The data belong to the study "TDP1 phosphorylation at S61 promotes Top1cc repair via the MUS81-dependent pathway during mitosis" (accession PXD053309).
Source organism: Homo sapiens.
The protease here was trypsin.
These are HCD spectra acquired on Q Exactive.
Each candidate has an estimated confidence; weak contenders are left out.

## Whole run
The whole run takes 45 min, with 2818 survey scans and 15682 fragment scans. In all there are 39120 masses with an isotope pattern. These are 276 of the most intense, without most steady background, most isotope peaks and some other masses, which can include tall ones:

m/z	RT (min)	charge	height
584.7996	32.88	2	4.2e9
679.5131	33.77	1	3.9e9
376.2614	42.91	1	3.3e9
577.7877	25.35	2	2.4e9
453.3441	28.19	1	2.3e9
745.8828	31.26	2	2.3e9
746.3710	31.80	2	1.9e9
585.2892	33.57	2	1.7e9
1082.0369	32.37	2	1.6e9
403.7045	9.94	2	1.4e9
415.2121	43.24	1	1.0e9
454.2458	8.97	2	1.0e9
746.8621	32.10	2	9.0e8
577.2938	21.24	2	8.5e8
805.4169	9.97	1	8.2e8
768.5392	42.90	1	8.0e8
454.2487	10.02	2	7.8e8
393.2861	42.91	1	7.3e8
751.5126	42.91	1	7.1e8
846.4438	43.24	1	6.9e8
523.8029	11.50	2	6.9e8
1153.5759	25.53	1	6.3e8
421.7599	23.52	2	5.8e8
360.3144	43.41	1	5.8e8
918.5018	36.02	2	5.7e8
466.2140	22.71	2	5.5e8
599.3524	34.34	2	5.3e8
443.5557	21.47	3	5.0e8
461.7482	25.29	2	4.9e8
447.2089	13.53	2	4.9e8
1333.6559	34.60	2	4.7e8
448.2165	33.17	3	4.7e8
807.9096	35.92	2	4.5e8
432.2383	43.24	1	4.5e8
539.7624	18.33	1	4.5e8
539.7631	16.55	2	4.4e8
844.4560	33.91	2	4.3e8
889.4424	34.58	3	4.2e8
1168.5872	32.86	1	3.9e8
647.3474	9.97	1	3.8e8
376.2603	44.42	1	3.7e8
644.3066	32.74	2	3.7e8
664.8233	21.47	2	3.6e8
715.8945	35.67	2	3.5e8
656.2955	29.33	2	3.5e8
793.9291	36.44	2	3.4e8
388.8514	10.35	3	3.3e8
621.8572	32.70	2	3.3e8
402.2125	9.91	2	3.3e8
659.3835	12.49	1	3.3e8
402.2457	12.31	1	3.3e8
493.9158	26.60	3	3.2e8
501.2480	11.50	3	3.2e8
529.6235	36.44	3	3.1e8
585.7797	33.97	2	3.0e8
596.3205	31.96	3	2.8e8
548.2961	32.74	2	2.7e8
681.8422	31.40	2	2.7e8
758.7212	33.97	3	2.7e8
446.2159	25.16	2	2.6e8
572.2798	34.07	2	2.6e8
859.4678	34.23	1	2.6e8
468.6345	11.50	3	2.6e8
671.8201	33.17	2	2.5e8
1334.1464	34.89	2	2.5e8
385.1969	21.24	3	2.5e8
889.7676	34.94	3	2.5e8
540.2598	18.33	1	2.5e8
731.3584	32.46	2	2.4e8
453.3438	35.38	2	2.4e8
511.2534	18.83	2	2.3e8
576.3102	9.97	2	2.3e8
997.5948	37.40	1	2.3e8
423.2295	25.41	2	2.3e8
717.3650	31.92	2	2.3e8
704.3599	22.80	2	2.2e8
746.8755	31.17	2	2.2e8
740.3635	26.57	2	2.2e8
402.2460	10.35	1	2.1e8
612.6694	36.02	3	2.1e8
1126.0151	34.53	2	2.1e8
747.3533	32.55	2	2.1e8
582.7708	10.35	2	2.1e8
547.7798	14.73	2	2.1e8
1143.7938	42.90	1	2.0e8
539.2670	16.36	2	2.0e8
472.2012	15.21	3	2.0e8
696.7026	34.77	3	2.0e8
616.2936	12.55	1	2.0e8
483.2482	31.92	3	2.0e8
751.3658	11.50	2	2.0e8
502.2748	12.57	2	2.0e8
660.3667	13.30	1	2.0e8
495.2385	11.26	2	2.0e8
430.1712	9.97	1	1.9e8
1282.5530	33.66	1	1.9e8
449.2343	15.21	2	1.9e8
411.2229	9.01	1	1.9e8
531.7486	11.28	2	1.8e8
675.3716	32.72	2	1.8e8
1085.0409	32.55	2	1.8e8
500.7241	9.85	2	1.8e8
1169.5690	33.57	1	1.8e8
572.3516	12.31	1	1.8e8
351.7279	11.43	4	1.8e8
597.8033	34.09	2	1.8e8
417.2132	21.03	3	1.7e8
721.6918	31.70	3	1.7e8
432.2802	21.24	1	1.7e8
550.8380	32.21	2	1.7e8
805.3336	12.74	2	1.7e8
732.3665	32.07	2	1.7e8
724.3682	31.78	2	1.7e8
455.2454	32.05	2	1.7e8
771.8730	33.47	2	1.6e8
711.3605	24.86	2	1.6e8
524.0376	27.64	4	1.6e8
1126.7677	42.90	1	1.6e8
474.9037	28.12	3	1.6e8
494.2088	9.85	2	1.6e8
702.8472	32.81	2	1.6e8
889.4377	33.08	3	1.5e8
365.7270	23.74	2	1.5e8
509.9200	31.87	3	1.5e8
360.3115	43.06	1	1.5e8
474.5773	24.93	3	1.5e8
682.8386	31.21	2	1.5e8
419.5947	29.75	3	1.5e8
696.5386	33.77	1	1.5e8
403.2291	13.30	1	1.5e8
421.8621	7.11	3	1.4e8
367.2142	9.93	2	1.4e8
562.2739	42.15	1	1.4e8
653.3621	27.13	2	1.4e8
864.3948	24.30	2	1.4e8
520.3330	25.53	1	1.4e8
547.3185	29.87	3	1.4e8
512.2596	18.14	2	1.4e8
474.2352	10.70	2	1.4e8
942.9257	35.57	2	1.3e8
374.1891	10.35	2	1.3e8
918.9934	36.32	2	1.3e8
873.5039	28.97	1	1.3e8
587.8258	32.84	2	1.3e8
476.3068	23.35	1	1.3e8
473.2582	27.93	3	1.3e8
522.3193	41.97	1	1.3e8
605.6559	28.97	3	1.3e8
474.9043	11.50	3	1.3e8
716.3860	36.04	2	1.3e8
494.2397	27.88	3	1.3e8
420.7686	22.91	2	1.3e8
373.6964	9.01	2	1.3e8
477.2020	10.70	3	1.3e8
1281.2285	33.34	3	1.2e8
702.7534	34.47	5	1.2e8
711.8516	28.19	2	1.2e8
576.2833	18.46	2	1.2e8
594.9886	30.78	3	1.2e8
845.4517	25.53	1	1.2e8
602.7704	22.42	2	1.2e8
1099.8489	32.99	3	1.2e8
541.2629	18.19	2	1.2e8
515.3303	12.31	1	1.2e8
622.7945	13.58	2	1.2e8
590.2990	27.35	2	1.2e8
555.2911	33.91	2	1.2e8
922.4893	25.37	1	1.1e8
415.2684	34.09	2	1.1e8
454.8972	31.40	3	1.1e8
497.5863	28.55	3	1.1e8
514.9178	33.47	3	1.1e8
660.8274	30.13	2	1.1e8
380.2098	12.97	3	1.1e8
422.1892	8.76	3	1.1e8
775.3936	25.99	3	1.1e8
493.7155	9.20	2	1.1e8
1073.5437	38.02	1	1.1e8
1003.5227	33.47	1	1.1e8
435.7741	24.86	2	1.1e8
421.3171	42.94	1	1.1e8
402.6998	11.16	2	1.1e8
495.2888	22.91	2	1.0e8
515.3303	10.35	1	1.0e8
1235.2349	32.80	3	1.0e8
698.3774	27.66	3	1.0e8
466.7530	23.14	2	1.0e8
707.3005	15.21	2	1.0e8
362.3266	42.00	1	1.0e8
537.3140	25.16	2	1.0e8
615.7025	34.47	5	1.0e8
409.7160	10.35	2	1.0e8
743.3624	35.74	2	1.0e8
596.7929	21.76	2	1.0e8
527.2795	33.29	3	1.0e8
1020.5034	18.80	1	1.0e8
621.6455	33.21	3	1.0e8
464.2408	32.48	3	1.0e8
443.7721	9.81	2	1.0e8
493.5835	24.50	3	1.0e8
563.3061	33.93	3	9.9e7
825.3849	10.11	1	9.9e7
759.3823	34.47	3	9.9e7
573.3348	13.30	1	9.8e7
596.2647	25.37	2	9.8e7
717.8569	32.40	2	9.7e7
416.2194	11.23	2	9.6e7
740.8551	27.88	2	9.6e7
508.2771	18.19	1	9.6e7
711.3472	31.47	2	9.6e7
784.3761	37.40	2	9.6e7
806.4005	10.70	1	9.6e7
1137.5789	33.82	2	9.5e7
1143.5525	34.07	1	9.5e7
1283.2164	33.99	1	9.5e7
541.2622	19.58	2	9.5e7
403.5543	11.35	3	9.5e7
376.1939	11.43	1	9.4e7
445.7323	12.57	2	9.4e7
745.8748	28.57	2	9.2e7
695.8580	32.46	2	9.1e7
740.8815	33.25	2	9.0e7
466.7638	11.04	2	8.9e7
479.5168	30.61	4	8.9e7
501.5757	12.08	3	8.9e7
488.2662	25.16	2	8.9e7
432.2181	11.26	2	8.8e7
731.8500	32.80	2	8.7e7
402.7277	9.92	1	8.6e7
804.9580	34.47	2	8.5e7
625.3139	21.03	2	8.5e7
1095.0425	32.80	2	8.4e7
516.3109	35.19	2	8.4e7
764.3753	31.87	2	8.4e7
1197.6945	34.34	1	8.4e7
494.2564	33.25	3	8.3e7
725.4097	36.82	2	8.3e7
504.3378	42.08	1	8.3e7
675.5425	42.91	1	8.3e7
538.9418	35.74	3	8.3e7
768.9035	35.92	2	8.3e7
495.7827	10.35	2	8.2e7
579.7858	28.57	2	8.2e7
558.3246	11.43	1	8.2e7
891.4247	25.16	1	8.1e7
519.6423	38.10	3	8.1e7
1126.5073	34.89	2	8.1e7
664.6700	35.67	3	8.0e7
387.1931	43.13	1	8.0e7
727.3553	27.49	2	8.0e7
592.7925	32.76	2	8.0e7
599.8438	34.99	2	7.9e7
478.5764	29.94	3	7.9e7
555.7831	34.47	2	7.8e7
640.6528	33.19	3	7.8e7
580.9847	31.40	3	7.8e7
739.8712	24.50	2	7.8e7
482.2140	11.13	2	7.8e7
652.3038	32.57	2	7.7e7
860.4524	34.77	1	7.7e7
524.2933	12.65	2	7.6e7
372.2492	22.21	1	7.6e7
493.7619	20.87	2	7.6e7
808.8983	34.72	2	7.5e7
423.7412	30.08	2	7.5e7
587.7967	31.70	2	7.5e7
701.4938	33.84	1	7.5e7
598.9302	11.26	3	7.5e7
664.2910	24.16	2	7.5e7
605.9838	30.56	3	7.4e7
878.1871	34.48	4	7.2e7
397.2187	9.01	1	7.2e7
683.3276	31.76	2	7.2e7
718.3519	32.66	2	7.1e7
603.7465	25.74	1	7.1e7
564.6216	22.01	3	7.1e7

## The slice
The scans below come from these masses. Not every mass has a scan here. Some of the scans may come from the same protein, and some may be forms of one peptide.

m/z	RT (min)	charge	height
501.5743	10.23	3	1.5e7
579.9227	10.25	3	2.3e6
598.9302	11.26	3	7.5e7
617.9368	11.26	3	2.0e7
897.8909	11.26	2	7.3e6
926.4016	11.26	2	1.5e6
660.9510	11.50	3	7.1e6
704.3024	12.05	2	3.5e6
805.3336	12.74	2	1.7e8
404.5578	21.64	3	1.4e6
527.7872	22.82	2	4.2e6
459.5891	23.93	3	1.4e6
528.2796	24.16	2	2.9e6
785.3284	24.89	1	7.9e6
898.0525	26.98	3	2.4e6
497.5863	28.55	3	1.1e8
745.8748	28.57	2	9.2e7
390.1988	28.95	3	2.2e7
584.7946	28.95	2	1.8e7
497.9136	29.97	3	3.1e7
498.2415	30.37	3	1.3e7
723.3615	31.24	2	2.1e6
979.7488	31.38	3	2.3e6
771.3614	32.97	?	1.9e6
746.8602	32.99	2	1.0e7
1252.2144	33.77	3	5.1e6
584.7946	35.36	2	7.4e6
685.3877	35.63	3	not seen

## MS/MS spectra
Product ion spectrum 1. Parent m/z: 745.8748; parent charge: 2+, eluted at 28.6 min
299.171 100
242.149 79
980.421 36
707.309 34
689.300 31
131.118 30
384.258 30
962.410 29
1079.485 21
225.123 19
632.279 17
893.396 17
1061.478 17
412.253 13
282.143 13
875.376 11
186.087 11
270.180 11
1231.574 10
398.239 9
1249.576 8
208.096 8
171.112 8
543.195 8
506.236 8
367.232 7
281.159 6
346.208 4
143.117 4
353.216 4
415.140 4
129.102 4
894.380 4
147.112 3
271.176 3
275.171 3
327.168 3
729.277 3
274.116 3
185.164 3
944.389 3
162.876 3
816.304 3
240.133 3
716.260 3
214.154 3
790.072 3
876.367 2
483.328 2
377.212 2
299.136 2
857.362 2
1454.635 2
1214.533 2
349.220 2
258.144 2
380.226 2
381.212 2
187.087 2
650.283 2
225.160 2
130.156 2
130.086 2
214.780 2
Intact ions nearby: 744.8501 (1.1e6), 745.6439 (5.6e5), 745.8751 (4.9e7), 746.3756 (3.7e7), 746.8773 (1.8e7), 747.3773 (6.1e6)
Peaks accounted for: 147.11 [y1 +K], 275.17 [y2 +Q], 346.21 [y3 +A], 506.24 [y4 +C(+57.02)], 650.28 [y6 +SG], 707.31 [y7 +G], 893.40 [y8 +W], 980.42 [y9 +S], 1079.49 [y10 +V], 1249.58 [y12 +GI], 242.15 [b2 +LQ], 299.17 [b3 +G], 412.25 [b4 +I], 129.10 [y1-H2O], 130.09 [y1-NH3], 258.14 [y2-NH3], 632.28 [y6-H2O], 689.30 [y7-H2O], 875.38 [y8-H2O], 876.37 [y8-NH3], 962.41 [y9-H2O], 1061.48 [y10-H2O], 1231.57 [y12-H2O], 225.12 [b2-NH3], 281.16 [b3-H2O], 282.14 [b3-NH3], 214.15 [a2], 271.18 [a3], 384.26 [a4], 143.12 [int GI-CO], 171.11 [int GI], 186.09 [int QG], 270.18 [int GIV], 274.12 [int SW], 398.24 [int QGIV]
Suggested sequence: LQGIVSWGSGC(+57.02)AQK - firm
Protein: Serine protease 1 (PRSS1, P00760, Bos taurus), a common contaminant

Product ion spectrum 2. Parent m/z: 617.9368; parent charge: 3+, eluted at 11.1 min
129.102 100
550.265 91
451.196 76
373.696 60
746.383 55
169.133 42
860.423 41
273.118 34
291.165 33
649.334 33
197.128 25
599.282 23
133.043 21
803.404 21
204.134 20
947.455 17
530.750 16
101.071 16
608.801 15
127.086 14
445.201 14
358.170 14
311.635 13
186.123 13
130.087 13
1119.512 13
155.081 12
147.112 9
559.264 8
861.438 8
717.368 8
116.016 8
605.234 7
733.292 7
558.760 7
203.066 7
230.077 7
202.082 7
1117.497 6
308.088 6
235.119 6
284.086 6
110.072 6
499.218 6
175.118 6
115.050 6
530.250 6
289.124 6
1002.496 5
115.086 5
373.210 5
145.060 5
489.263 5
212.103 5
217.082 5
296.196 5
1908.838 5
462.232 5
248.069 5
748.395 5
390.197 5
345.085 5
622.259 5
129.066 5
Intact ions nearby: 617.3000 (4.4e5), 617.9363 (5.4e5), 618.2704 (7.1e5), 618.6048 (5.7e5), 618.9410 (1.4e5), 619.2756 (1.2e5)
Peaks accounted for: 147.11 [y1 +K], 204.13 [y2 +G], 291.17 [y3 +S], 451.20 [y4 +C(+57.02)], 550.27 [y5 +V], 649.33 [y6 +V], 746.38 [y7 +P], 373.70 [y7++], 803.40 [y8 +G], 860.42 [y9 +G], 947.46 [y10 +S], 1119.51 [y12 +GD], 115.05 [b2 +GG], 358.17 [b4 +KD], 445.20 [b5 +S], 605.23 [b6 +C(+57.02)], 733.29 [b7 +Q], 129.10 [y1-H2O], 130.09 [y1-NH3], 186.12 [y2-H2O], 127.09 [int GP-CO], 145.06 [int SG], 155.08 [int GP], 169.13 [int PV-CO], 197.13 [int PV], 202.08 [int SGG], 203.07 [int DS], 212.10 [int GGP], 248.07 [int SC(+57.02)], 296.20 [int PVV], 101.07 [Imm-Q], 133.04 [Imm-C(cam)]
Suggested sequence: GGKDSC(+57.02)QGDSGGPVVC(+57.02)SGK - firm
Protein: Serine protease 1 (PRSS1, P00760, Bos taurus), a common contaminant

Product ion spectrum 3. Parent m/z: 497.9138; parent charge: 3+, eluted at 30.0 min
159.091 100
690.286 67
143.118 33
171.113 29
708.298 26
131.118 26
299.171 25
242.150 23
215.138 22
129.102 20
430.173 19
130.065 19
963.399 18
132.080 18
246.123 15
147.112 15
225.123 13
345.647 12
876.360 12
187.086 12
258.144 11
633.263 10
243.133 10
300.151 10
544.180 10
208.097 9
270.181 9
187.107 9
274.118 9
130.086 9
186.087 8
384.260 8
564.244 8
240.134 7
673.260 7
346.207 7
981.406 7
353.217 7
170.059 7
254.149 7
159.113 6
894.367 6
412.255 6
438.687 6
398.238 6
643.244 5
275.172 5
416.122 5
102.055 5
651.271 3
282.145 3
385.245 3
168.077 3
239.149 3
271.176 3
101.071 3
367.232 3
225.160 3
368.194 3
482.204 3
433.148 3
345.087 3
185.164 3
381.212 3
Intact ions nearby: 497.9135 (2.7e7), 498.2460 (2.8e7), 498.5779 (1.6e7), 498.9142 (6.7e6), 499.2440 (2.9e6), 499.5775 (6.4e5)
Peaks accounted for: none made
Suggested sequence: unknown

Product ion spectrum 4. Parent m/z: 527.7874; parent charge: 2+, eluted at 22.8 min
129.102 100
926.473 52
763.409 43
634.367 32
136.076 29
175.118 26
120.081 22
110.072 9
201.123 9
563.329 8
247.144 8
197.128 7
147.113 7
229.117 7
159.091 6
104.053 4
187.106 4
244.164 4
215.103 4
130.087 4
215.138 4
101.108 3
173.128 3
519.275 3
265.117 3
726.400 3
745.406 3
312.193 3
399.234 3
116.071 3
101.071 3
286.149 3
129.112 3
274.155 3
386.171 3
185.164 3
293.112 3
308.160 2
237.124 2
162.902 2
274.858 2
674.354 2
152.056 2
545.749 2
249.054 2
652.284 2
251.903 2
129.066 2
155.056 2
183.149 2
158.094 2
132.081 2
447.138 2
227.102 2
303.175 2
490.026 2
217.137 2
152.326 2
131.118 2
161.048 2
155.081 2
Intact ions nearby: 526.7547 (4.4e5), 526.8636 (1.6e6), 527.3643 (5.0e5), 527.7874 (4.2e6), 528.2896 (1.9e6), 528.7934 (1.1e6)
Peaks accounted for: 175.12 [y1 +R], 303.18 [y2 +Q], 563.33 [y4 +FL], 634.37 [y5 +A], 763.41 [y6 +E], 926.47 [y7 +Y], 158.09 [y1-NH3], 286.15 [y2-NH3], 399.23 [y3-NH3], 745.41 [y6-H2O], 274.16 [b2-H2O], 101.11 [a1], 519.28 [prec-NH3++], 265.12 [int YE-CO], 293.11 [int YE], 101.07 [Imm-Q], 120.08 [Imm-F], 129.11 [Imm-R], 136.08 [Imm-Y]
Suggested sequence: KYEAFLQR - firm
Protein: Unconventional myosin-Ic (MYO1C, O00159)

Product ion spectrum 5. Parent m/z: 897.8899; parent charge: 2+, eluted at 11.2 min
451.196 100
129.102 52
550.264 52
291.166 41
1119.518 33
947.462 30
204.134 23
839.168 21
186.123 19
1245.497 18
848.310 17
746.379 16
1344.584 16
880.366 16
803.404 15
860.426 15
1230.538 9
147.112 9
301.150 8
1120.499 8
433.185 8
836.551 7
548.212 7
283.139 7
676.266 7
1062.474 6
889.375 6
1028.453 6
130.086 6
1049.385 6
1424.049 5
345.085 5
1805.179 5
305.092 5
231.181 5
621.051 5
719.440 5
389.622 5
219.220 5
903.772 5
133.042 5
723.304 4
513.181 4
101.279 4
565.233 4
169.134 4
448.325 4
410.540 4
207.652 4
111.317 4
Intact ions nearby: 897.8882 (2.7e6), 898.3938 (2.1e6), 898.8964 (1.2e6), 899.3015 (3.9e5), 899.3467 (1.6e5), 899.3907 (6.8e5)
Against scan 2, the neutral mass is about 57.02 Da lighter. The two peak together, so the shorter may have broken off the longer in the ion source. Recurring here: scan 2's y3, y4, y5, y7, y8, y9, y10 and y12. Shifted by that mass: that scan's b4 to 301.15 (b3 here), b6 to 548.21 (b5 here), b7 to 676.27 (b6 here).
Peaks accounted for: 147.11 [y1 +K], 204.13 [y2 +G], 291.17 [y3 +S], 451.20 [y4 +C(+57.02)], 550.26 [y5 +V], 746.38 [y7 +PV], 803.40 [y8 +G], 860.43 [y9 +G], 947.46 [y10 +S], 1062.47 [y11 +D], 1119.52 [y12 +G], 186.12 [b2 +GK], 301.15 [b3 +D], 548.21 [b5 +SC(+57.02)], 676.27 [b6 +Q], 848.31 [b8 +GD], 1049.39 [b11 +SGG], 1245.50 [b13 +PV], 1344.58 [b14 +V], 129.10 [y1-H2O], 130.09 [y1-NH3], 433.19 [y4-H2O], 1230.54 [y13-NH3], 283.14 [b3-H2O], 889.38 [prec-NH3++], 305.09 [int C(+57.02)SG], 133.04 [Imm-C(cam)]
Suggested sequence: GKDSC(+57.02)QGDSGGPVVC(+57.02)SGK - firm
Protein: Serine protease 1 (PRSS1, P00760, Bos taurus), a common contaminant

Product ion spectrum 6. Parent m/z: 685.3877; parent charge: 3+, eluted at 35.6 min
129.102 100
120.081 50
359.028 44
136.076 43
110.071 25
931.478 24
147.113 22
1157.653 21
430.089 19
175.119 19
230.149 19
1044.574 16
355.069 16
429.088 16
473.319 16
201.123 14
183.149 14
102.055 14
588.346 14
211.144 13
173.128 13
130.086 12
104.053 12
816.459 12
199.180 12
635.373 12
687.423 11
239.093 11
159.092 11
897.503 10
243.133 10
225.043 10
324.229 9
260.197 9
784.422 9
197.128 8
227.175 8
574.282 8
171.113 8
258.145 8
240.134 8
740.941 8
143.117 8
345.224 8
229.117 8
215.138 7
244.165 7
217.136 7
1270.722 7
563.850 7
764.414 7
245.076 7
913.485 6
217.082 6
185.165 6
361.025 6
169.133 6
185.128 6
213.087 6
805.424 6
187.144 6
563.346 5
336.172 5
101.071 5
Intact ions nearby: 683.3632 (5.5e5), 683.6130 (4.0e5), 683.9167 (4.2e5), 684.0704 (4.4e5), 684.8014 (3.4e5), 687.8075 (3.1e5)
Peaks accounted for: 175.12 [y1 +R], 345.22 [y3 +IG], 473.32 [y4 +K], 588.35 [y5 +D], 687.42 [y6 +V], 816.46 [y7 +E], 931.48 [y8 +D], 1044.57 [y9 +I], 1157.65 [y10 +L], 1270.72 [y11 +I], 740.94 [y13++ +PL], 230.15 [b2 +TK], 574.28 [b5 +TEN], 336.17 [b6++ +P], 784.42 [b7 +L], 897.50 [b8 +I], 913.49 [y8-H2O], 324.23 [int PLI], 102.06 [Imm-E]
Suggested sequence: TKTENPLILIDEVDKIGR - firm
Protein: Lon protease homolog, mitochondrial (LONP1, P36776)

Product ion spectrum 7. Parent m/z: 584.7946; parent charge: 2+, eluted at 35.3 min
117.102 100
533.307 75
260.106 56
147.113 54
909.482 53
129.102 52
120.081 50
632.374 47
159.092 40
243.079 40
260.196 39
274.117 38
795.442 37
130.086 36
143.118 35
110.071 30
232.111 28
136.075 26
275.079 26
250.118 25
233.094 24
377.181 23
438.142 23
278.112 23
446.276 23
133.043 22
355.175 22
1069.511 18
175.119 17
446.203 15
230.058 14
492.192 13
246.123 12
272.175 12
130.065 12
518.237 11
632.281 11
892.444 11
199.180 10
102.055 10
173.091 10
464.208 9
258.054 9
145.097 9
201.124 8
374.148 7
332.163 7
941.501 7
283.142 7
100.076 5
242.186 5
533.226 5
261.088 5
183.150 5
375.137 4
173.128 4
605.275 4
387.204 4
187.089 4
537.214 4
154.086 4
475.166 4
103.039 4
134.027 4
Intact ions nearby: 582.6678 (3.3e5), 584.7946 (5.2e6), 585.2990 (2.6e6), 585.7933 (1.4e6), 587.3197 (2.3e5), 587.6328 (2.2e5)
Peaks accounted for: 147.11 [y1 +K], 260.20 [y2 +I], 446.28 [y3 +W], 533.31 [y4 +S], 632.37 [y5 +V], 795.44 [y6 +Y], 909.48 [y7 +N], 1069.51 [y8 +C(+57.02)], 260.11 [b2 +VC(+57.02)], 374.15 [b3 +N], 537.21 [b4 +Y], 129.10 [y1-H2O], 130.09 [y1-NH3], 242.19 [y2-H2O], 232.11 [a2], 246.12 [int SW-CO], 250.12 [int NY-CO], 274.12 [int SW], 275.08 [int C(+57.02)N], 278.11 [int NY], 377.18 [int NYV], 387.20 [int SWI], 438.14 [int C(+57.02)NY], 133.04 [Imm-C(cam)], 136.08 [Imm-Y], 159.09 [Imm-W]
Suggested sequence: VC(+57.02)NYVSWIK - firm
Protein: Serine protease 1 (PRSS1, P00760, Bos taurus), a common contaminant

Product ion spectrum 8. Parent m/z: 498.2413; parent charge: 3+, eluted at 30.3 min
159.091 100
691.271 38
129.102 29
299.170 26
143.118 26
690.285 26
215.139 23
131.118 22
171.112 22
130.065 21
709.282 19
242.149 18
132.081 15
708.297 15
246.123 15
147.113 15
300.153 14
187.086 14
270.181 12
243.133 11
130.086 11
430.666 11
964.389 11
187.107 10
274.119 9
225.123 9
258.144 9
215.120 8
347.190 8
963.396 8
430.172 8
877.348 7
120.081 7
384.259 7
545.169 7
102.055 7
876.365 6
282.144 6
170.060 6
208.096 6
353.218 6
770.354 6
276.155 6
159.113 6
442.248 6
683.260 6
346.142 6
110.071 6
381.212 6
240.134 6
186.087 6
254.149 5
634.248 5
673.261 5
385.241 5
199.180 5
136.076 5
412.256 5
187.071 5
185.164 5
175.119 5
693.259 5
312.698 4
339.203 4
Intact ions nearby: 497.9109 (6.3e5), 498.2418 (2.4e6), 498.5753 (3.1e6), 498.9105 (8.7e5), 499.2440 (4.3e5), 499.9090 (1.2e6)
Peaks accounted for: 147.11 [y1 +K], 276.16 [y2 +Q(+0.98)], 347.19 [y3 +A], 708.30 [y7], 242.15 [b2 +LQ], 299.17 [b3 +G], 412.26 [b4 +I], 129.10 [y1-H2O], 130.09 [y1-NH3], 258.14 [y2-H2O], 634.25 [y6-NH3], 690.29 [y7-H2O], 691.27 [y7-NH3], 346.14 [y7-NH3++], 876.37 [y8-H2O], 877.35 [y8-NH3], 963.40 [y9-H2O], 964.39 [y9-NH3], 225.12 [b2-NH3], 282.14 [b3-NH3], 384.26 [a4], 143.12 [int GI-CO], 159.11 [int VS-CO], 171.11 [int GI], 186.09 [int QG], 187.11 [int VS], 246.12 [int SW-CO], 270.18 [int GIV], 274.12 [int SW], 159.09 [Imm-W]
Suggested sequence: LQGIVSWGSGC(+57.02)AQ(+0.98)K via the M+1 peak - tentative
Protein: Serine protease 1 (PRSS1, P00760, Bos taurus), a common contaminant, if the peptide is right

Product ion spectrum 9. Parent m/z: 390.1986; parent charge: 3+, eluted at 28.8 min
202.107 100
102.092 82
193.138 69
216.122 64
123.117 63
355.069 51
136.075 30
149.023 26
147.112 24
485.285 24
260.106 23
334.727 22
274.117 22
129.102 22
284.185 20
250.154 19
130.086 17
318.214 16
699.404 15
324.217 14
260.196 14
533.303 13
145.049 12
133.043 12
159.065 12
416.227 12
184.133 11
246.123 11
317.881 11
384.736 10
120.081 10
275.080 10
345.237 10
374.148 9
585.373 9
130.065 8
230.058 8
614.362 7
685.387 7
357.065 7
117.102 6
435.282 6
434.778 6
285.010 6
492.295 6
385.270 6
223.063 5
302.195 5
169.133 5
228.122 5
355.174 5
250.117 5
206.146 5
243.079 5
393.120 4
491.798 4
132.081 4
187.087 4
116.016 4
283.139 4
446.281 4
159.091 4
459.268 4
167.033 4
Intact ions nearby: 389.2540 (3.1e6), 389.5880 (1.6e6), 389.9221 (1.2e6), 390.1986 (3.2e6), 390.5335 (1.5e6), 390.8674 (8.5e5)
The same neutral mass as scan 7, at another charge, but 7 min earlier. Recurring here: scan 7's b2, b3, y1, y2 and y4.
Peaks accounted for: 147.11 [y1 +K], 260.20 [y2 +I], 533.30 [y4 +SW], 260.11 [b2 +VC(+57.02)], 374.15 [b3 +N], 129.10 [y1-H2O], 130.09 [y1-NH3], 614.36 [y5-H2O], 133.04 [Imm-C(cam)], 136.08 [Imm-Y], 159.09 [Imm-W]
Suggested sequence: VC(+57.02)NYVSWIK - good
Protein: Serine protease 1 (PRSS1, P00760, Bos taurus), a common contaminant

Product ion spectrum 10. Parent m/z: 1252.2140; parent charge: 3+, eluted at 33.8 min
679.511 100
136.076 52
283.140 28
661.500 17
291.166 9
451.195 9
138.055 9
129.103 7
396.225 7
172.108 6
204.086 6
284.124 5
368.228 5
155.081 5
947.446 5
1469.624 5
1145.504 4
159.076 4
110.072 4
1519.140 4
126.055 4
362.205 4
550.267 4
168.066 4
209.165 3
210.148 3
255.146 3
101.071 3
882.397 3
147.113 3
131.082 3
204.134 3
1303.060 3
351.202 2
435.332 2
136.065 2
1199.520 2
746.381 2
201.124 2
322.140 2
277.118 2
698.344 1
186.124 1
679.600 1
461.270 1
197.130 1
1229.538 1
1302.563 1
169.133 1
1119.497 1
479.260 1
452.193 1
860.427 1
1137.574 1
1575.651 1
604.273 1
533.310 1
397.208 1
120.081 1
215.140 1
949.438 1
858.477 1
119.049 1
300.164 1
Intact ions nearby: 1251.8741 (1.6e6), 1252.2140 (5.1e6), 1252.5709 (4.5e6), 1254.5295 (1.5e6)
Against scan 2, this peptide measures about 1902.83 Da heavier. Recurring here: scan 2's y2, y3, y4, y5, y7, y9, y10 and y12.
Peaks accounted for: 147.11 [y1 +K], 204.13 [y2 +G], 291.17 [y3 +S], 451.20 [y4 +C(+57.02)], 550.27 [y5 +V], 746.38 [y7 +PV], 860.43 [y9 +GG], 947.45 [y10 +S], 1119.50 [y12 +GD], 129.10 [y1-H2O], 186.12 [y2-H2O], 1229.54 [y13-H2O], 283.14 [int PGQ], 396.23 [int PGQI], 101.07 [Imm-Q], 120.08 [Imm-F], 136.08 [Imm-Y]
Suggested sequence: AYPGQITSNMFC(+57.02)AGYLEGGKDSC(+57.02)QGDSGGPVVC(+57.02)SGK - good
Protein: Serine protease 1 (PRSS1, P00760, Bos taurus), a common contaminant

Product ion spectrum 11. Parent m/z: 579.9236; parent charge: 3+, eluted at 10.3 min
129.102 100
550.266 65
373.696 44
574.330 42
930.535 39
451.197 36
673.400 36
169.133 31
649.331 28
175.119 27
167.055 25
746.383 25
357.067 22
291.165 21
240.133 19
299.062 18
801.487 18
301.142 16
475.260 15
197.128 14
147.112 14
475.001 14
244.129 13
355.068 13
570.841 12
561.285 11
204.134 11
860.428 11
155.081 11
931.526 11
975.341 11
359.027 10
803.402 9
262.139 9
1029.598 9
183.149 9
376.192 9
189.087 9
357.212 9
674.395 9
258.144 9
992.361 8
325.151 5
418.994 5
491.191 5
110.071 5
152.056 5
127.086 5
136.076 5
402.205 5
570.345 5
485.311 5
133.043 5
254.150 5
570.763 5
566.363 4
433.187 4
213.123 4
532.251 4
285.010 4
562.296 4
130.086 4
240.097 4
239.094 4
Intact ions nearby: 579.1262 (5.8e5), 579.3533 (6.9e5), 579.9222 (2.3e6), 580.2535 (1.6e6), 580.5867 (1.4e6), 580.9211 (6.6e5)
Against scan 5, this peptide measures about 57.02 Da lighter. The peaks in common include scan 5's y1, y2, y3, y4, y5, y7, y8 and y9. Shifted by that mass: that scan's b3 to 244.13 (b2 here), b5 to 491.19 (b4 here).
Peaks accounted for: 147.11 [y1 +K], 204.13 [y2 +G], 291.17 [y3 +S], 451.20 [y4 +C(+57.02)], 550.27 [y5 +V], 649.33 [y6 +V], 746.38 [y7 +P], 373.70 [y7++], 803.40 [y8 +G], 402.21 [y8++], 860.43 [y9 +G], 244.13 [b2 +KD], 491.19 [b4 +SC(+57.02)], 129.10 [y1-H2O], 130.09 [y1-NH3], 433.19 [y4-H2O], 532.25 [y5-H2O], 975.34 [b10-NH3], 254.15 [int GPV], 133.04 [Imm-C(cam)]
Suggested sequence: KDSC(+57.02)QGDSGGPVVC(+57.02)SGK - firm
Protein: Serine protease 1 (PRSS1, P00760, Bos taurus), a common contaminant

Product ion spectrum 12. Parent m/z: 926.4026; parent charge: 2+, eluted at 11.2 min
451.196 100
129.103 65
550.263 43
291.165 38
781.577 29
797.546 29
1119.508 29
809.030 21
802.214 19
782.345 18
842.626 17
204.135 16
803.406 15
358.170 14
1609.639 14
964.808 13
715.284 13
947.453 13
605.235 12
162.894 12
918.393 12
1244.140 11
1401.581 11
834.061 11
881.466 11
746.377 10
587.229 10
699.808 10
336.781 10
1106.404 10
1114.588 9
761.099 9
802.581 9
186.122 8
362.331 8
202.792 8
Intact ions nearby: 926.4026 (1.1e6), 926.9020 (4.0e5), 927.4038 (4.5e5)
The same neutral mass as scan 2, in a different charge state and at about the same time. The peaks in common include scan 2's y2, y3, y4, y5, y7, y8, y10 and y12.
Peaks accounted for: 204.14 [y2 +GK], 291.17 [y3 +S], 451.20 [y4 +C(+57.02)], 550.26 [y5 +V], 746.38 [y7 +PV], 803.41 [y8 +G], 947.45 [y10 +SG], 1119.51 [y12 +GD], 1609.64 [y16], 358.17 [b4], 605.24 [b6 +SC(+57.02)], 1106.40 [b12], 1401.58 [b15 +PVV], 129.10 [y1-H2O], 186.12 [y2-H2O], 587.23 [b6-H2O], 715.28 [b7-H2O]
Suggested sequence: GGKDSC(+57.02)QGDSGGPVVC(+57.02)SGK - firm
Protein: Serine protease 1 (PRSS1, P00760, Bos taurus), a common contaminant

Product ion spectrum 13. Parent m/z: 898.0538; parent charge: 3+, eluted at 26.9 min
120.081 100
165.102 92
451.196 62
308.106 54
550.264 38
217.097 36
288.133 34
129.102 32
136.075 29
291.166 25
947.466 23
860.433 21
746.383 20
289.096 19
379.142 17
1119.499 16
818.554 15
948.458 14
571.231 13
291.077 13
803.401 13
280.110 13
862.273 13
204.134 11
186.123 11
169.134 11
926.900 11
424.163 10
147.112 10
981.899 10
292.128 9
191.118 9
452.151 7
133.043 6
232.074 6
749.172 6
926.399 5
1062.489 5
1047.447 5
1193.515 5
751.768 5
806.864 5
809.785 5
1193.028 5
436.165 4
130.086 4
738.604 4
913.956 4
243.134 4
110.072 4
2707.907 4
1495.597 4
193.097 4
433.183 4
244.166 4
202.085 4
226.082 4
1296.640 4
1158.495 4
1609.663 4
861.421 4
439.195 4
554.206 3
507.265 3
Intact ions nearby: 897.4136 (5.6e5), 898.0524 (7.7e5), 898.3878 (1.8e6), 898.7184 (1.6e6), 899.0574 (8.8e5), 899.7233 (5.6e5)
Against scan 12, this peptide measures about 840.35 Da heavier. Recurring here: scan 12's y3, y4, y5, y7, y8, y10, y12 and y16.
Peaks accounted for: 147.11 [y1 +K], 204.13 [y2 +G], 291.17 [y3 +S], 451.20 [y4 +C(+57.02)], 550.26 [y5 +V], 746.38 [y7 +PV], 803.40 [y8 +G], 860.43 [y9 +G], 947.47 [y10 +S], 1062.49 [y11 +D], 1119.50 [y12 +G], 1609.66 [y16], 926.40 [y19++ +GGK], 1047.45 [y21++ +LE], 1193.03 [y24++ +AGY], 308.11 [b2 +FC(+57.02)], 379.14 [b3 +A], 436.17 [b4 +G], 129.10 [y1-H2O], 130.09 [y1-NH3], 186.12 [y2-H2O], 433.18 [y4-H2O], 217.10 [y4-H2O++], 981.90 [y20-H2O++], 280.11 [a2], 232.07 [int C(+57.02)A], 243.13 [int LE], 289.10 [int C(+57.02)Q], 292.13 [int AGY], 120.08 [Imm-F], 133.04 [Imm-C(cam)], 136.08 [Imm-Y], 926.90 [y19++ M+1]
Suggested sequence: FC(+57.02)AGYLEGGKDSC(+57.02)QGDSGGPVVC(+57.02)SGK - firm
Protein: Serine protease 1 (PRSS1, P00760, Bos taurus), a common contaminant

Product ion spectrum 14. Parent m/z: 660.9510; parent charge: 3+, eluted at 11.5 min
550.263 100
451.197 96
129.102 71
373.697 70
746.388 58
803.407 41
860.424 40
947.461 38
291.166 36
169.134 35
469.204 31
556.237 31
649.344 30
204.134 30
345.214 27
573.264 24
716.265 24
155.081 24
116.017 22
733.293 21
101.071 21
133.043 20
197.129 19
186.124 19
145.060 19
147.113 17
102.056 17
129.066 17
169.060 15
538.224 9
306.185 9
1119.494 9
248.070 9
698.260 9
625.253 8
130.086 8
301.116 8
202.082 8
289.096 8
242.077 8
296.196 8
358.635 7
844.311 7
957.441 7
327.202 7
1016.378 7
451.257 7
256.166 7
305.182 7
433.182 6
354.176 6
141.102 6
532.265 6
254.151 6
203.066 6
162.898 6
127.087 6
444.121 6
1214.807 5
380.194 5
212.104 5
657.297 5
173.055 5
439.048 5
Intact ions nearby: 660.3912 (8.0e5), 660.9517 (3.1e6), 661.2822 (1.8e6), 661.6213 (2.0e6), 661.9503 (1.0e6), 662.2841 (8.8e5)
Compared with scan 12, the neutral mass is about 129.04 Da heavier. The peaks in common include scan 12's y2, y3, y4, y5, y7, y8 and y10.
Peaks accounted for: 147.11 [y1 +K], 204.13 [y2 +G], 291.17 [y3 +S], 451.20 [y4 +C(+57.02)], 550.26 [y5 +V], 746.39 [y7 +PV], 373.70 [y7++], 803.41 [y8 +G], 860.42 [y9 +G], 947.46 [y10 +S], 129.10 [y1-H2O], 130.09 [y1-NH3], 186.12 [y2-H2O], 433.18 [y4-H2O], 169.06 [b2-H2O], 354.18 [b4-H2O], 469.20 [b5-H2O], 556.24 [b6-H2O], 716.27 [b7-H2O], 358.64 [b7-H2O++], 1016.38 [b10-H2O], 102.06 [a1], 127.09 [int GP-CO], 145.06 [int SG], 155.08 [int GP], 169.13 [int PV-CO], 173.06 [int GD], 197.13 [int PV], 202.08 [int SGG], 203.07 [int DS], 212.10 [int GGP], 248.07 [int SC(+57.02)], 254.15 [int GPV], 289.10 [int C(+57.02)Q], 296.20 [int PVV], 301.12 [int QGD], 101.07 [Imm-Q], 133.04 [Imm-C(cam)]
Suggested sequence: EGGKDSC(+57.02)QGDSGGPVVC(+57.02)SGK - firm
Protein: Serine protease 1 (PRSS1, P00760, Bos taurus), a common contaminant

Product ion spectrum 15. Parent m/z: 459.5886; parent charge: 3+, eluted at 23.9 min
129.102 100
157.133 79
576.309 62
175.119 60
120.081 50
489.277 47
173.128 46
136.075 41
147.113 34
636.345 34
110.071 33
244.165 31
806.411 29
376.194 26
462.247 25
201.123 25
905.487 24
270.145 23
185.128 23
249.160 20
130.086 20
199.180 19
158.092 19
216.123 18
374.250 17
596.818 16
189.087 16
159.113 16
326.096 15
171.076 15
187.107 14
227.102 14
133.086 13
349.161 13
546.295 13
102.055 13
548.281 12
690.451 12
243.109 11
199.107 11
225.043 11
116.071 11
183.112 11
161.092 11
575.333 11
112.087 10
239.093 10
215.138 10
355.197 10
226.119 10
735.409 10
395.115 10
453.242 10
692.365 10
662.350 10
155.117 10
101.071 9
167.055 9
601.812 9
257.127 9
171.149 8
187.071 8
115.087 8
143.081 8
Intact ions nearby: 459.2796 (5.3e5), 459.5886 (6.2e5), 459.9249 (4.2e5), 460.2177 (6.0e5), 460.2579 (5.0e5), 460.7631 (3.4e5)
Peaks accounted for: 147.11 [y1 +K], 244.17 [y2 +P], 187.11 [y3++ +E], 692.37 [y5 +YR], 806.41 [y6 +N], 905.49 [y7 +V], 453.24 [y7++], 546.30 [y9++ +SV], 596.82 [y10++ +T], 185.13 [b2 +AL], 129.10 [y1-H2O], 130.09 [y1-NH3], 355.20 [b4-H2O], 157.13 [a2], 102.06 [Imm-E], 112.09 [Imm-R-NH3], 136.08 [Imm-Y]
Suggested sequence: ALTSVVNYREPK - firm
Protein: Cullin-2 (CUL2, Q13617)

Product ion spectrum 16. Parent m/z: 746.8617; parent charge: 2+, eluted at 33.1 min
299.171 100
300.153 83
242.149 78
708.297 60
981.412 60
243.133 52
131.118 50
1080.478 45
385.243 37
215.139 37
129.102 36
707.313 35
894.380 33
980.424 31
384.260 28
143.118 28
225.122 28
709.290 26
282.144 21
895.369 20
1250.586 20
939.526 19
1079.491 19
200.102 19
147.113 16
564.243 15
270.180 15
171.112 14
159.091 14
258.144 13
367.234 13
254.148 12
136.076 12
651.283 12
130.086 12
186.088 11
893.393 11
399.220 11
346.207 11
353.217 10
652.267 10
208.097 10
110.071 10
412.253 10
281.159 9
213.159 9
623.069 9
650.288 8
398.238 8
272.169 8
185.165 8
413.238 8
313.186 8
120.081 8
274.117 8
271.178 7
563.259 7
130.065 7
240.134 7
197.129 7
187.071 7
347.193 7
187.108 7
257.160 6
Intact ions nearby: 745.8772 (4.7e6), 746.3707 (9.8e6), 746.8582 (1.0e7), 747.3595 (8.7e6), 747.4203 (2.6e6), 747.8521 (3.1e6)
Peaks accounted for: 147.11 [y1 +K], 347.19 [y3 +AQ(+0.98)], 564.24 [y5 +GC(+57.02)], 651.28 [y6 +S], 708.30 [y7 +G], 894.38 [y8 +W], 981.41 [y9 +S], 1080.48 [y10 +V], 1250.59 [y12 +GI], 242.15 [b2 +LQ], 299.17 [b3 +G], 412.25 [b4 +I], 129.10 [y1-H2O], 130.09 [y1-NH3], 258.14 [y2-H2O], 225.12 [b2-NH3], 281.16 [b3-H2O], 282.14 [b3-NH3], 271.18 [a3], 384.26 [a4], 143.12 [int GI-CO], 171.11 [int GI], 185.17 [int IV-CO], 186.09 [int QG], 187.11 [int VS], 213.16 [int IV], 270.18 [int GIV], 274.12 [int SW], 398.24 [int QGIV], 159.09 [Imm-W]
Suggested sequence: LQGIVSWGSGC(+57.02)AQ(+0.98)K via the M+1 peak - good
Protein: Serine protease 1 (PRSS1, P00760, Bos taurus), a common contaminant

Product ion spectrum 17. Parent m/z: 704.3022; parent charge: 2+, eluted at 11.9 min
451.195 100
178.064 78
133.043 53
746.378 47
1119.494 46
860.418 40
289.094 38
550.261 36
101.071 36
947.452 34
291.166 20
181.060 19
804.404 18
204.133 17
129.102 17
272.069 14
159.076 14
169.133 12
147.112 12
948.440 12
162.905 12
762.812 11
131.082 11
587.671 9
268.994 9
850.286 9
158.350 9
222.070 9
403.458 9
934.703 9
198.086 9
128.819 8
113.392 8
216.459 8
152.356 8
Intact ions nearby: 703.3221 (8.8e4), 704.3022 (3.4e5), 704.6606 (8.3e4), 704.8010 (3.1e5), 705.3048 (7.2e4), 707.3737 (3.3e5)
Relative to scan 11, this peptide measures about 330.16 Da lighter. Recurring here: scan 11's y1, y2, y3, y4, y5, y7 and y9.
Peaks accounted for: 147.11 [y1 +K], 204.13 [y2 +G], 291.17 [y3 +S], 451.20 [y4 +C(+57.02)], 550.26 [y5 +V], 746.38 [y7 +PV], 860.42 [y9 +GG], 947.45 [y10 +S], 1119.49 [y12 +GD], 289.09 [b2 +C(+57.02)Q], 129.10 [y1-H2O], 272.07 [b2-NH3], 133.04 [a1], 101.07 [Imm-Q]
Suggested sequence: C(+57.02)QGDSGGPVVC(+57.02)SGK - firm
Protein: Serine protease 1 (PRSS1, P00760, Bos taurus), a common contaminant

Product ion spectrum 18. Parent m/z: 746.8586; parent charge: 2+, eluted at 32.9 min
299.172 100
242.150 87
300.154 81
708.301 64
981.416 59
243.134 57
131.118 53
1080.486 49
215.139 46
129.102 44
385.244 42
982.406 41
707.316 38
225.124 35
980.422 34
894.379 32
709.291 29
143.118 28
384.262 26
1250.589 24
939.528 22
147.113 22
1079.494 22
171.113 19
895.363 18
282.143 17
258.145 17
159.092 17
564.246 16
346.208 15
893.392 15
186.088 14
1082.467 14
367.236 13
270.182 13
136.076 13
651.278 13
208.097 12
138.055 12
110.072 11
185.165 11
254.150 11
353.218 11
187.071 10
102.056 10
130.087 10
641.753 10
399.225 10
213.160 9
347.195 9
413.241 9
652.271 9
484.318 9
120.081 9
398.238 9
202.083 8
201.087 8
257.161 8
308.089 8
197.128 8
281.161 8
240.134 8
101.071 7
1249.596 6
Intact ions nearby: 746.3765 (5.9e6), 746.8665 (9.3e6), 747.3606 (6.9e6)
Peaks accounted for: 147.11 [y1 +K], 347.20 [y3 +AQ(+0.98)], 564.25 [y5 +GC(+57.02)], 651.28 [y6 +S], 708.30 [y7 +G], 894.38 [y8 +W], 981.42 [y9 +S], 1080.49 [y10 +V], 1250.59 [y12 +GI], 243.13 [b2 +LQ(+0.98)], 300.15 [b3 +G], 413.24 [b4 +I], 129.10 [y1-H2O], 130.09 [y1-NH3], 258.15 [y2-H2O], 225.12 [b2-H2O], 282.14 [b3-H2O], 215.14 [a2], 385.24 [a4], 202.08 [int GSG], 270.18 [int GIV], 399.23 [int Q(+0.98)GIV], 159.09 [Imm-W]
Suggested sequence: LQ(+0.98)GIVSWGSGC(+57.02)AQ(+0.98)K - fair or LQGIVSWGSGC(+57.02)AQ(+0.98)K via the M+1 peak - speculative
The 1 Da shift has two readings: isotope or deamidation.
Protein: Serine protease 1 (PRSS1, P00760, Bos taurus), a common contaminant

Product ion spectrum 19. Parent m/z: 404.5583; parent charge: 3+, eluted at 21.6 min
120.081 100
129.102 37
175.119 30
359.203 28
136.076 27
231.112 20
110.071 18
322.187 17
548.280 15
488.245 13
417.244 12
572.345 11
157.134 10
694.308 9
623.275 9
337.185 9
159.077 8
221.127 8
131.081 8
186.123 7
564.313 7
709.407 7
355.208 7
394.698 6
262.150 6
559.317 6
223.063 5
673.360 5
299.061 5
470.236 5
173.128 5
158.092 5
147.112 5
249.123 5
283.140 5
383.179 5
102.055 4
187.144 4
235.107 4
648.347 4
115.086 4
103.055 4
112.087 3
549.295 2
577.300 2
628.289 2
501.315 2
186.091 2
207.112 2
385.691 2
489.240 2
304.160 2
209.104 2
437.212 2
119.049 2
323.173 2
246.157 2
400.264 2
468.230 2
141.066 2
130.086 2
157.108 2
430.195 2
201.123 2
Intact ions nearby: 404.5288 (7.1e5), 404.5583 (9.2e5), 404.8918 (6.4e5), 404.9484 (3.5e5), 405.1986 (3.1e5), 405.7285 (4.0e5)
Peaks accounted for: 175.12 [y1 +R], 304.16 [y2 +Q(+0.98)], 417.24 [y3 +L], 564.31 [y4 +F], 577.30 [b4], 648.35 [b5 +A], 157.11 [y1-H2O], 158.09 [y1-NH3], 102.06 [Imm-E], 112.09 [Imm-R-NH3], 120.08 [Imm-F], 136.08 [Imm-Y]
Suggested sequence: RKYEAFLQ(+0.98)R - tentative
Protein: Unconventional myosin-Ic (MYO1C, O00159), if the peptide is right

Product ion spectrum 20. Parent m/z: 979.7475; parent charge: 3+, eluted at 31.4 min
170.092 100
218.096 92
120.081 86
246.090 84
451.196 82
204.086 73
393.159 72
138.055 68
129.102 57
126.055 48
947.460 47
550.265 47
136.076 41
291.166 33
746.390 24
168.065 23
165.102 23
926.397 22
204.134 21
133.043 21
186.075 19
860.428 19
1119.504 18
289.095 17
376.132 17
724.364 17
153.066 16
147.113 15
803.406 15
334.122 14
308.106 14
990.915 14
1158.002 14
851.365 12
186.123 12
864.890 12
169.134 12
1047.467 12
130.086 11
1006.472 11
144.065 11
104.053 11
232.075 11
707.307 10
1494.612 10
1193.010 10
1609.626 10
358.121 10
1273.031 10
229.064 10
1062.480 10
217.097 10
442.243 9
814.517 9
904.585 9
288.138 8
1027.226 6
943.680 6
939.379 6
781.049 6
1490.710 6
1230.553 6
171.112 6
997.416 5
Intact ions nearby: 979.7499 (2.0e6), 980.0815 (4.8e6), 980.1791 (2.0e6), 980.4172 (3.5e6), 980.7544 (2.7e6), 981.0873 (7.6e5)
Relative to scan 13, the neutral mass is about 245.08 Da heavier. The peaks in common include that scan's y8, y9, y10, y11, y12, y19++, y21++ and y24++.
Peaks accounted for: 147.11 [y1 +K], 204.13 [y2 +G], 291.17 [y3 +S], 451.20 [y4 +C(+57.02)], 550.27 [y5 +V], 746.39 [y7 +PV], 803.41 [y8 +G], 860.43 [y9 +G], 947.46 [y10 +S], 1062.48 [y11 +D], 1119.50 [y12 +G], 1494.61 [y15 +SC(+57.02)Q], 926.40 [y19++], 990.92 [y20++ +E], 1047.47 [y21++ +L], 1193.01 [y24++ +AGY], 1273.03 [y25++ +C(+57.02)], 246.09 [b2 +NM], 393.16 [b3 +F], 129.10 [y1-H2O], 130.09 [y1-NH3], 186.12 [y2-H2O], 217.10 [y4-H2O++], 1230.55 [y13-NH3], 229.06 [b2-NH3], 376.13 [b3-NH3], 939.38 [b8-H2O], 218.10 [a2], 232.08 [int C(+57.02)A], 289.10 [int C(+57.02)Q], 308.11 [int FC(+57.02)], 104.05 [Imm-M], 120.08 [Imm-F], 133.04 [Imm-C(cam)], 136.08 [Imm-Y]
Suggested sequence: NMFC(+57.02)AGYLEGGKDSC(+57.02)QGDSGGPVVC(+57.02)SGK - firm
Protein: Serine protease 1 (PRSS1, P00760, Bos taurus), a common contaminant

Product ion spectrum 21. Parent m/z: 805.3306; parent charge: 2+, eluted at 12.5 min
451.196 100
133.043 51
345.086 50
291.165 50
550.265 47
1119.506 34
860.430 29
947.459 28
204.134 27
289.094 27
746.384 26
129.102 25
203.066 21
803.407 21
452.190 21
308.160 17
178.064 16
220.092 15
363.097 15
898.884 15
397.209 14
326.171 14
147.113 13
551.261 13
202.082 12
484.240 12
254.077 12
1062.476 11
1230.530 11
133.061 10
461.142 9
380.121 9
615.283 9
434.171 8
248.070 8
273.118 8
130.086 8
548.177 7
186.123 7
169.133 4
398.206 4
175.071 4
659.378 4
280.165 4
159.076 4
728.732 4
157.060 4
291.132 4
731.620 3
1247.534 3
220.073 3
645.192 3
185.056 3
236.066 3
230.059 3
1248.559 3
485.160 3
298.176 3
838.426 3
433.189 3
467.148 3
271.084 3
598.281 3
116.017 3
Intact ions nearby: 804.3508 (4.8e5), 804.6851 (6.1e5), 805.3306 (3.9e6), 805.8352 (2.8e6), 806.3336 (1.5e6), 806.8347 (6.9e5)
Compared with scan 11, the neutral mass is about 128.10 Da lighter. The peaks in common include that scan's y1, y2, y3, y4, y5, y7, y8 and y9. Shifted by that mass: scan 11's b4 to 363.10 (b3 here).
Peaks accounted for: 147.11 [y1 +K], 204.13 [y2 +G], 291.17 [y3 +S], 451.20 [y4 +C(+57.02)], 550.27 [y5 +V], 746.38 [y7 +PV], 803.41 [y8 +G], 860.43 [y9 +G], 947.46 [y10 +S], 1119.51 [y12 +GD], 203.07 [b2 +DS], 363.10 [b3 +C(+57.02)], 548.18 [b5 +QG], 129.10 [y1-H2O], 130.09 [y1-NH3], 186.12 [y2-H2O], 433.19 [y4-H2O], 434.17 [y4-NH3], 1230.53 [y13-NH3], 615.28 [y13-H2O++], 185.06 [b2-H2O], 345.09 [b3-H2O], 645.19 [b6-H2O], 175.07 [a2], 202.08 [int SGG], 220.07 [int SC(+57.02)-CO], 230.06 [int SC(+57.02)-H2O], 248.07 [int SC(+57.02)], 289.09 [int C(+57.02)Q], 461.14 [int C(+57.02)QGD], 133.04 [Imm-C(cam)]
Suggested sequence: DSC(+57.02)QGDSGGPVVC(+57.02)SGK - firm
Protein: Serine protease 1 (PRSS1, P00760, Bos taurus), a common contaminant

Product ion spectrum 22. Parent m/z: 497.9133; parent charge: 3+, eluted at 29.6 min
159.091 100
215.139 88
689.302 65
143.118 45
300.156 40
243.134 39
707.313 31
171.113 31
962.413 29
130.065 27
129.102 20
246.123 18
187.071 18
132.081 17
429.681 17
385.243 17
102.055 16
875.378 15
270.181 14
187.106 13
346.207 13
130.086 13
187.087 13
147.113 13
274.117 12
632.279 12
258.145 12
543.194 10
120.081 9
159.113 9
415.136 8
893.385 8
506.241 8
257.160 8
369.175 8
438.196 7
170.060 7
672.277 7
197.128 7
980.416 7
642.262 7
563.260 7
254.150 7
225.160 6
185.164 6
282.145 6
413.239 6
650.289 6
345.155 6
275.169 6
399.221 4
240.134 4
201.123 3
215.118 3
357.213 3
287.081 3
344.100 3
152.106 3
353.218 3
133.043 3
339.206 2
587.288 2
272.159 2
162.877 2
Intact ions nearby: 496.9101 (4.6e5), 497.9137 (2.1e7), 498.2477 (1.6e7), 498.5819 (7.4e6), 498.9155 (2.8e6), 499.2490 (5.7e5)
Against scan 1, this peptide measures about 0.98 Da heavier. Recurring here: scan 1's y1, y2, y3, y4, y6, y7, y8 and y9. Moved by the same mass: scan 1's b2 to 243.13, b3 to 300.16, b4 to 413.24.
Peaks accounted for: 147.11 [y1 +K], 275.17 [y2 +Q], 346.21 [y3 +A], 506.24 [y4 +C(+57.02)], 563.26 [y5 +G], 650.29 [y6 +S], 707.31 [y7 +G], 893.39 [y8 +W], 980.42 [y9 +S], 243.13 [b2 +LQ(+0.98)], 300.16 [b3 +G], 413.24 [b4 +I], 129.10 [y1-H2O], 130.09 [y1-NH3], 257.16 [y2-H2O], 258.15 [y2-NH3], 632.28 [y6-H2O], 689.30 [y7-H2O], 345.16 [y7-H2O++], 875.38 [y8-H2O], 438.20 [y8-H2O++], 962.41 [y9-H2O], 282.15 [b3-H2O], 215.14 [a2], 272.16 [a3], 385.24 [a4], 143.12 [int GI-CO], 159.11 [int VS-CO], 171.11 [int GI], 187.07 [int Q(+0.98)G], 187.11 [int VS], 246.12 [int SW-CO], 270.18 [int GIV], 274.12 [int SW], 357.21 [int GIVS], 399.22 [int Q(+0.98)GIV], 133.04 [Imm-C(cam)], 159.09 [Imm-W]
Suggested sequence: LQ(+0.98)GIVSWGSGC(+57.02)AQK - firm
Protein: Serine protease 1 (PRSS1, P00760, Bos taurus), a common contaminant

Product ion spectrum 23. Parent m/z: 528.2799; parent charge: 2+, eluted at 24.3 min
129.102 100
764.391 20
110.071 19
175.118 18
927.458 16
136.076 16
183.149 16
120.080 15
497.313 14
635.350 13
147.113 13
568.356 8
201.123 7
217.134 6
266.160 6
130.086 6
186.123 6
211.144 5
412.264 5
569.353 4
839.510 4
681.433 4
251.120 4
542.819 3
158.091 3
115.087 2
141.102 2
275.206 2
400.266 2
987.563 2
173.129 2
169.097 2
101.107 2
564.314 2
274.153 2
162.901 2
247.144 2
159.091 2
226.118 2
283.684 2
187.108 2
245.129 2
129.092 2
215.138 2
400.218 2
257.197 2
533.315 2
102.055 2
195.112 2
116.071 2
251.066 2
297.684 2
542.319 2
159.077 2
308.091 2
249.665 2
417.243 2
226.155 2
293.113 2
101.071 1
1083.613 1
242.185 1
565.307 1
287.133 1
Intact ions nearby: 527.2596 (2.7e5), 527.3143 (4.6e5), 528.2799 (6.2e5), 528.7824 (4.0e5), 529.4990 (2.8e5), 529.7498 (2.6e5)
Against scan 4, this peptide measures about 0.98 Da heavier. Recurring here: that scan's y1. Moved by the same mass: scan 4's y4 to 564.31, y5 to 635.35, y6 to 764.39, y7 to 927.46.
Peaks accounted for: 175.12 [y1 +R], 417.24 [y3 +LQ(+0.98)], 564.31 [y4 +F], 635.35 [y5 +A], 764.39 [y6 +E], 927.46 [y7 +Y], 158.09 [y1-NH3], 287.13 [y2-NH3], 400.22 [y3-NH3], 274.15 [b2-H2O], 101.11 [a1], 102.06 [Imm-E], 120.08 [Imm-F], 136.08 [Imm-Y]
Suggested sequence: KYEAFLQ(+0.98)R - firm
Protein: Unconventional myosin-Ic (MYO1C, O00159)

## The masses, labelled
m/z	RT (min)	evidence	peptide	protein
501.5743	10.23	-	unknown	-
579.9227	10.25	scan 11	KDSC(+57.02)QGDSGGPVVC(+57.02)SGK	PRSS1 of Bos taurus, a contaminant
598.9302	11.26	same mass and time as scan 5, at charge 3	GKDSC(+57.02)QGDSGGPVVC(+57.02)SGK	PRSS1 of Bos taurus, a contaminant
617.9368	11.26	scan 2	GGKDSC(+57.02)QGDSGGPVVC(+57.02)SGK	PRSS1 of Bos taurus, a contaminant
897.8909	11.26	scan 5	GKDSC(+57.02)QGDSGGPVVC(+57.02)SGK	PRSS1 of Bos taurus, a contaminant
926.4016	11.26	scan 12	GGKDSC(+57.02)QGDSGGPVVC(+57.02)SGK	PRSS1 of Bos taurus, a contaminant
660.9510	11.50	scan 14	EGGKDSC(+57.02)QGDSGGPVVC(+57.02)SGK	PRSS1 of Bos taurus, a contaminant
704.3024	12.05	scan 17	C(+57.02)QGDSGGPVVC(+57.02)SGK	PRSS1 of Bos taurus, a contaminant
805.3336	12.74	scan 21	DSC(+57.02)QGDSGGPVVC(+57.02)SGK	PRSS1 of Bos taurus, a contaminant
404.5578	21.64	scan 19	RKYEAFLQ(+0.98)R (uncertain)	MYO1C, if the peptide is right
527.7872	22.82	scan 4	KYEAFLQR	MYO1C
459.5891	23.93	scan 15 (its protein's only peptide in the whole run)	ALTSVVNYREPK	CUL2 (rests on one peptide)
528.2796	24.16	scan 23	KYEAFLQ(+0.98)R	MYO1C
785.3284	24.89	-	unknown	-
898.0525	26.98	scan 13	FC(+57.02)AGYLEGGKDSC(+57.02)QGDSGGPVVC(+57.02)SGK	PRSS1 of Bos taurus, a contaminant
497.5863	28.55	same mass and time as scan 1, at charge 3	LQGIVSWGSGC(+57.02)AQK	PRSS1 of Bos taurus, a contaminant
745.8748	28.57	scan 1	LQGIVSWGSGC(+57.02)AQK	PRSS1 of Bos taurus, a contaminant
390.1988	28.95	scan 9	VC(+57.02)NYVSWIK	PRSS1 of Bos taurus, a contaminant
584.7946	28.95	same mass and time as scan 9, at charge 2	VC(+57.02)NYVSWIK	PRSS1 of Bos taurus, a contaminant
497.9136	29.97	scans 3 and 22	LQ(+0.98)GIVSWGSGC(+57.02)AQK	PRSS1 of Bos taurus, a contaminant
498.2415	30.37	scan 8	LQGIVSWGSGC(+57.02)AQ(+0.98)K via the M+1 peak (uncertain)	PRSS1 of Bos taurus, a contaminant, if the peptide is right
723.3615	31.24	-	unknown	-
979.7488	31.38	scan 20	NMFC(+57.02)AGYLEGGKDSC(+57.02)QGDSGGPVVC(+57.02)SGK	PRSS1 of Bos taurus, a contaminant
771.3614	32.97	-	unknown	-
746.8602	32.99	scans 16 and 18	LQGIVSWGSGC(+57.02)AQ(+0.98)K via the M+1 peak	PRSS1 of Bos taurus, a contaminant
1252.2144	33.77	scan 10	AYPGQITSNMFC(+57.02)AGYLEGGKDSC(+57.02)QGDSGGPVVC(+57.02)SGK	PRSS1 of Bos taurus, a contaminant
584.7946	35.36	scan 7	VC(+57.02)NYVSWIK	PRSS1 of Bos taurus, a contaminant
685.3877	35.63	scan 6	TKTENPLILIDEVDKIGR	LONP1

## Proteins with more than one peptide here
- Scans 1, 2, 5, 7, 9, 10, 11, 12, 13, 14, 16, 17, 18, 20, 21 and 22: 11 peptides of Serine protease 1 (PRSS1, P00760, Bos taurus), a common contaminant. These scans cover residues 174-223 and 232-240 of its 246 residues. Scan 8 may belong here too.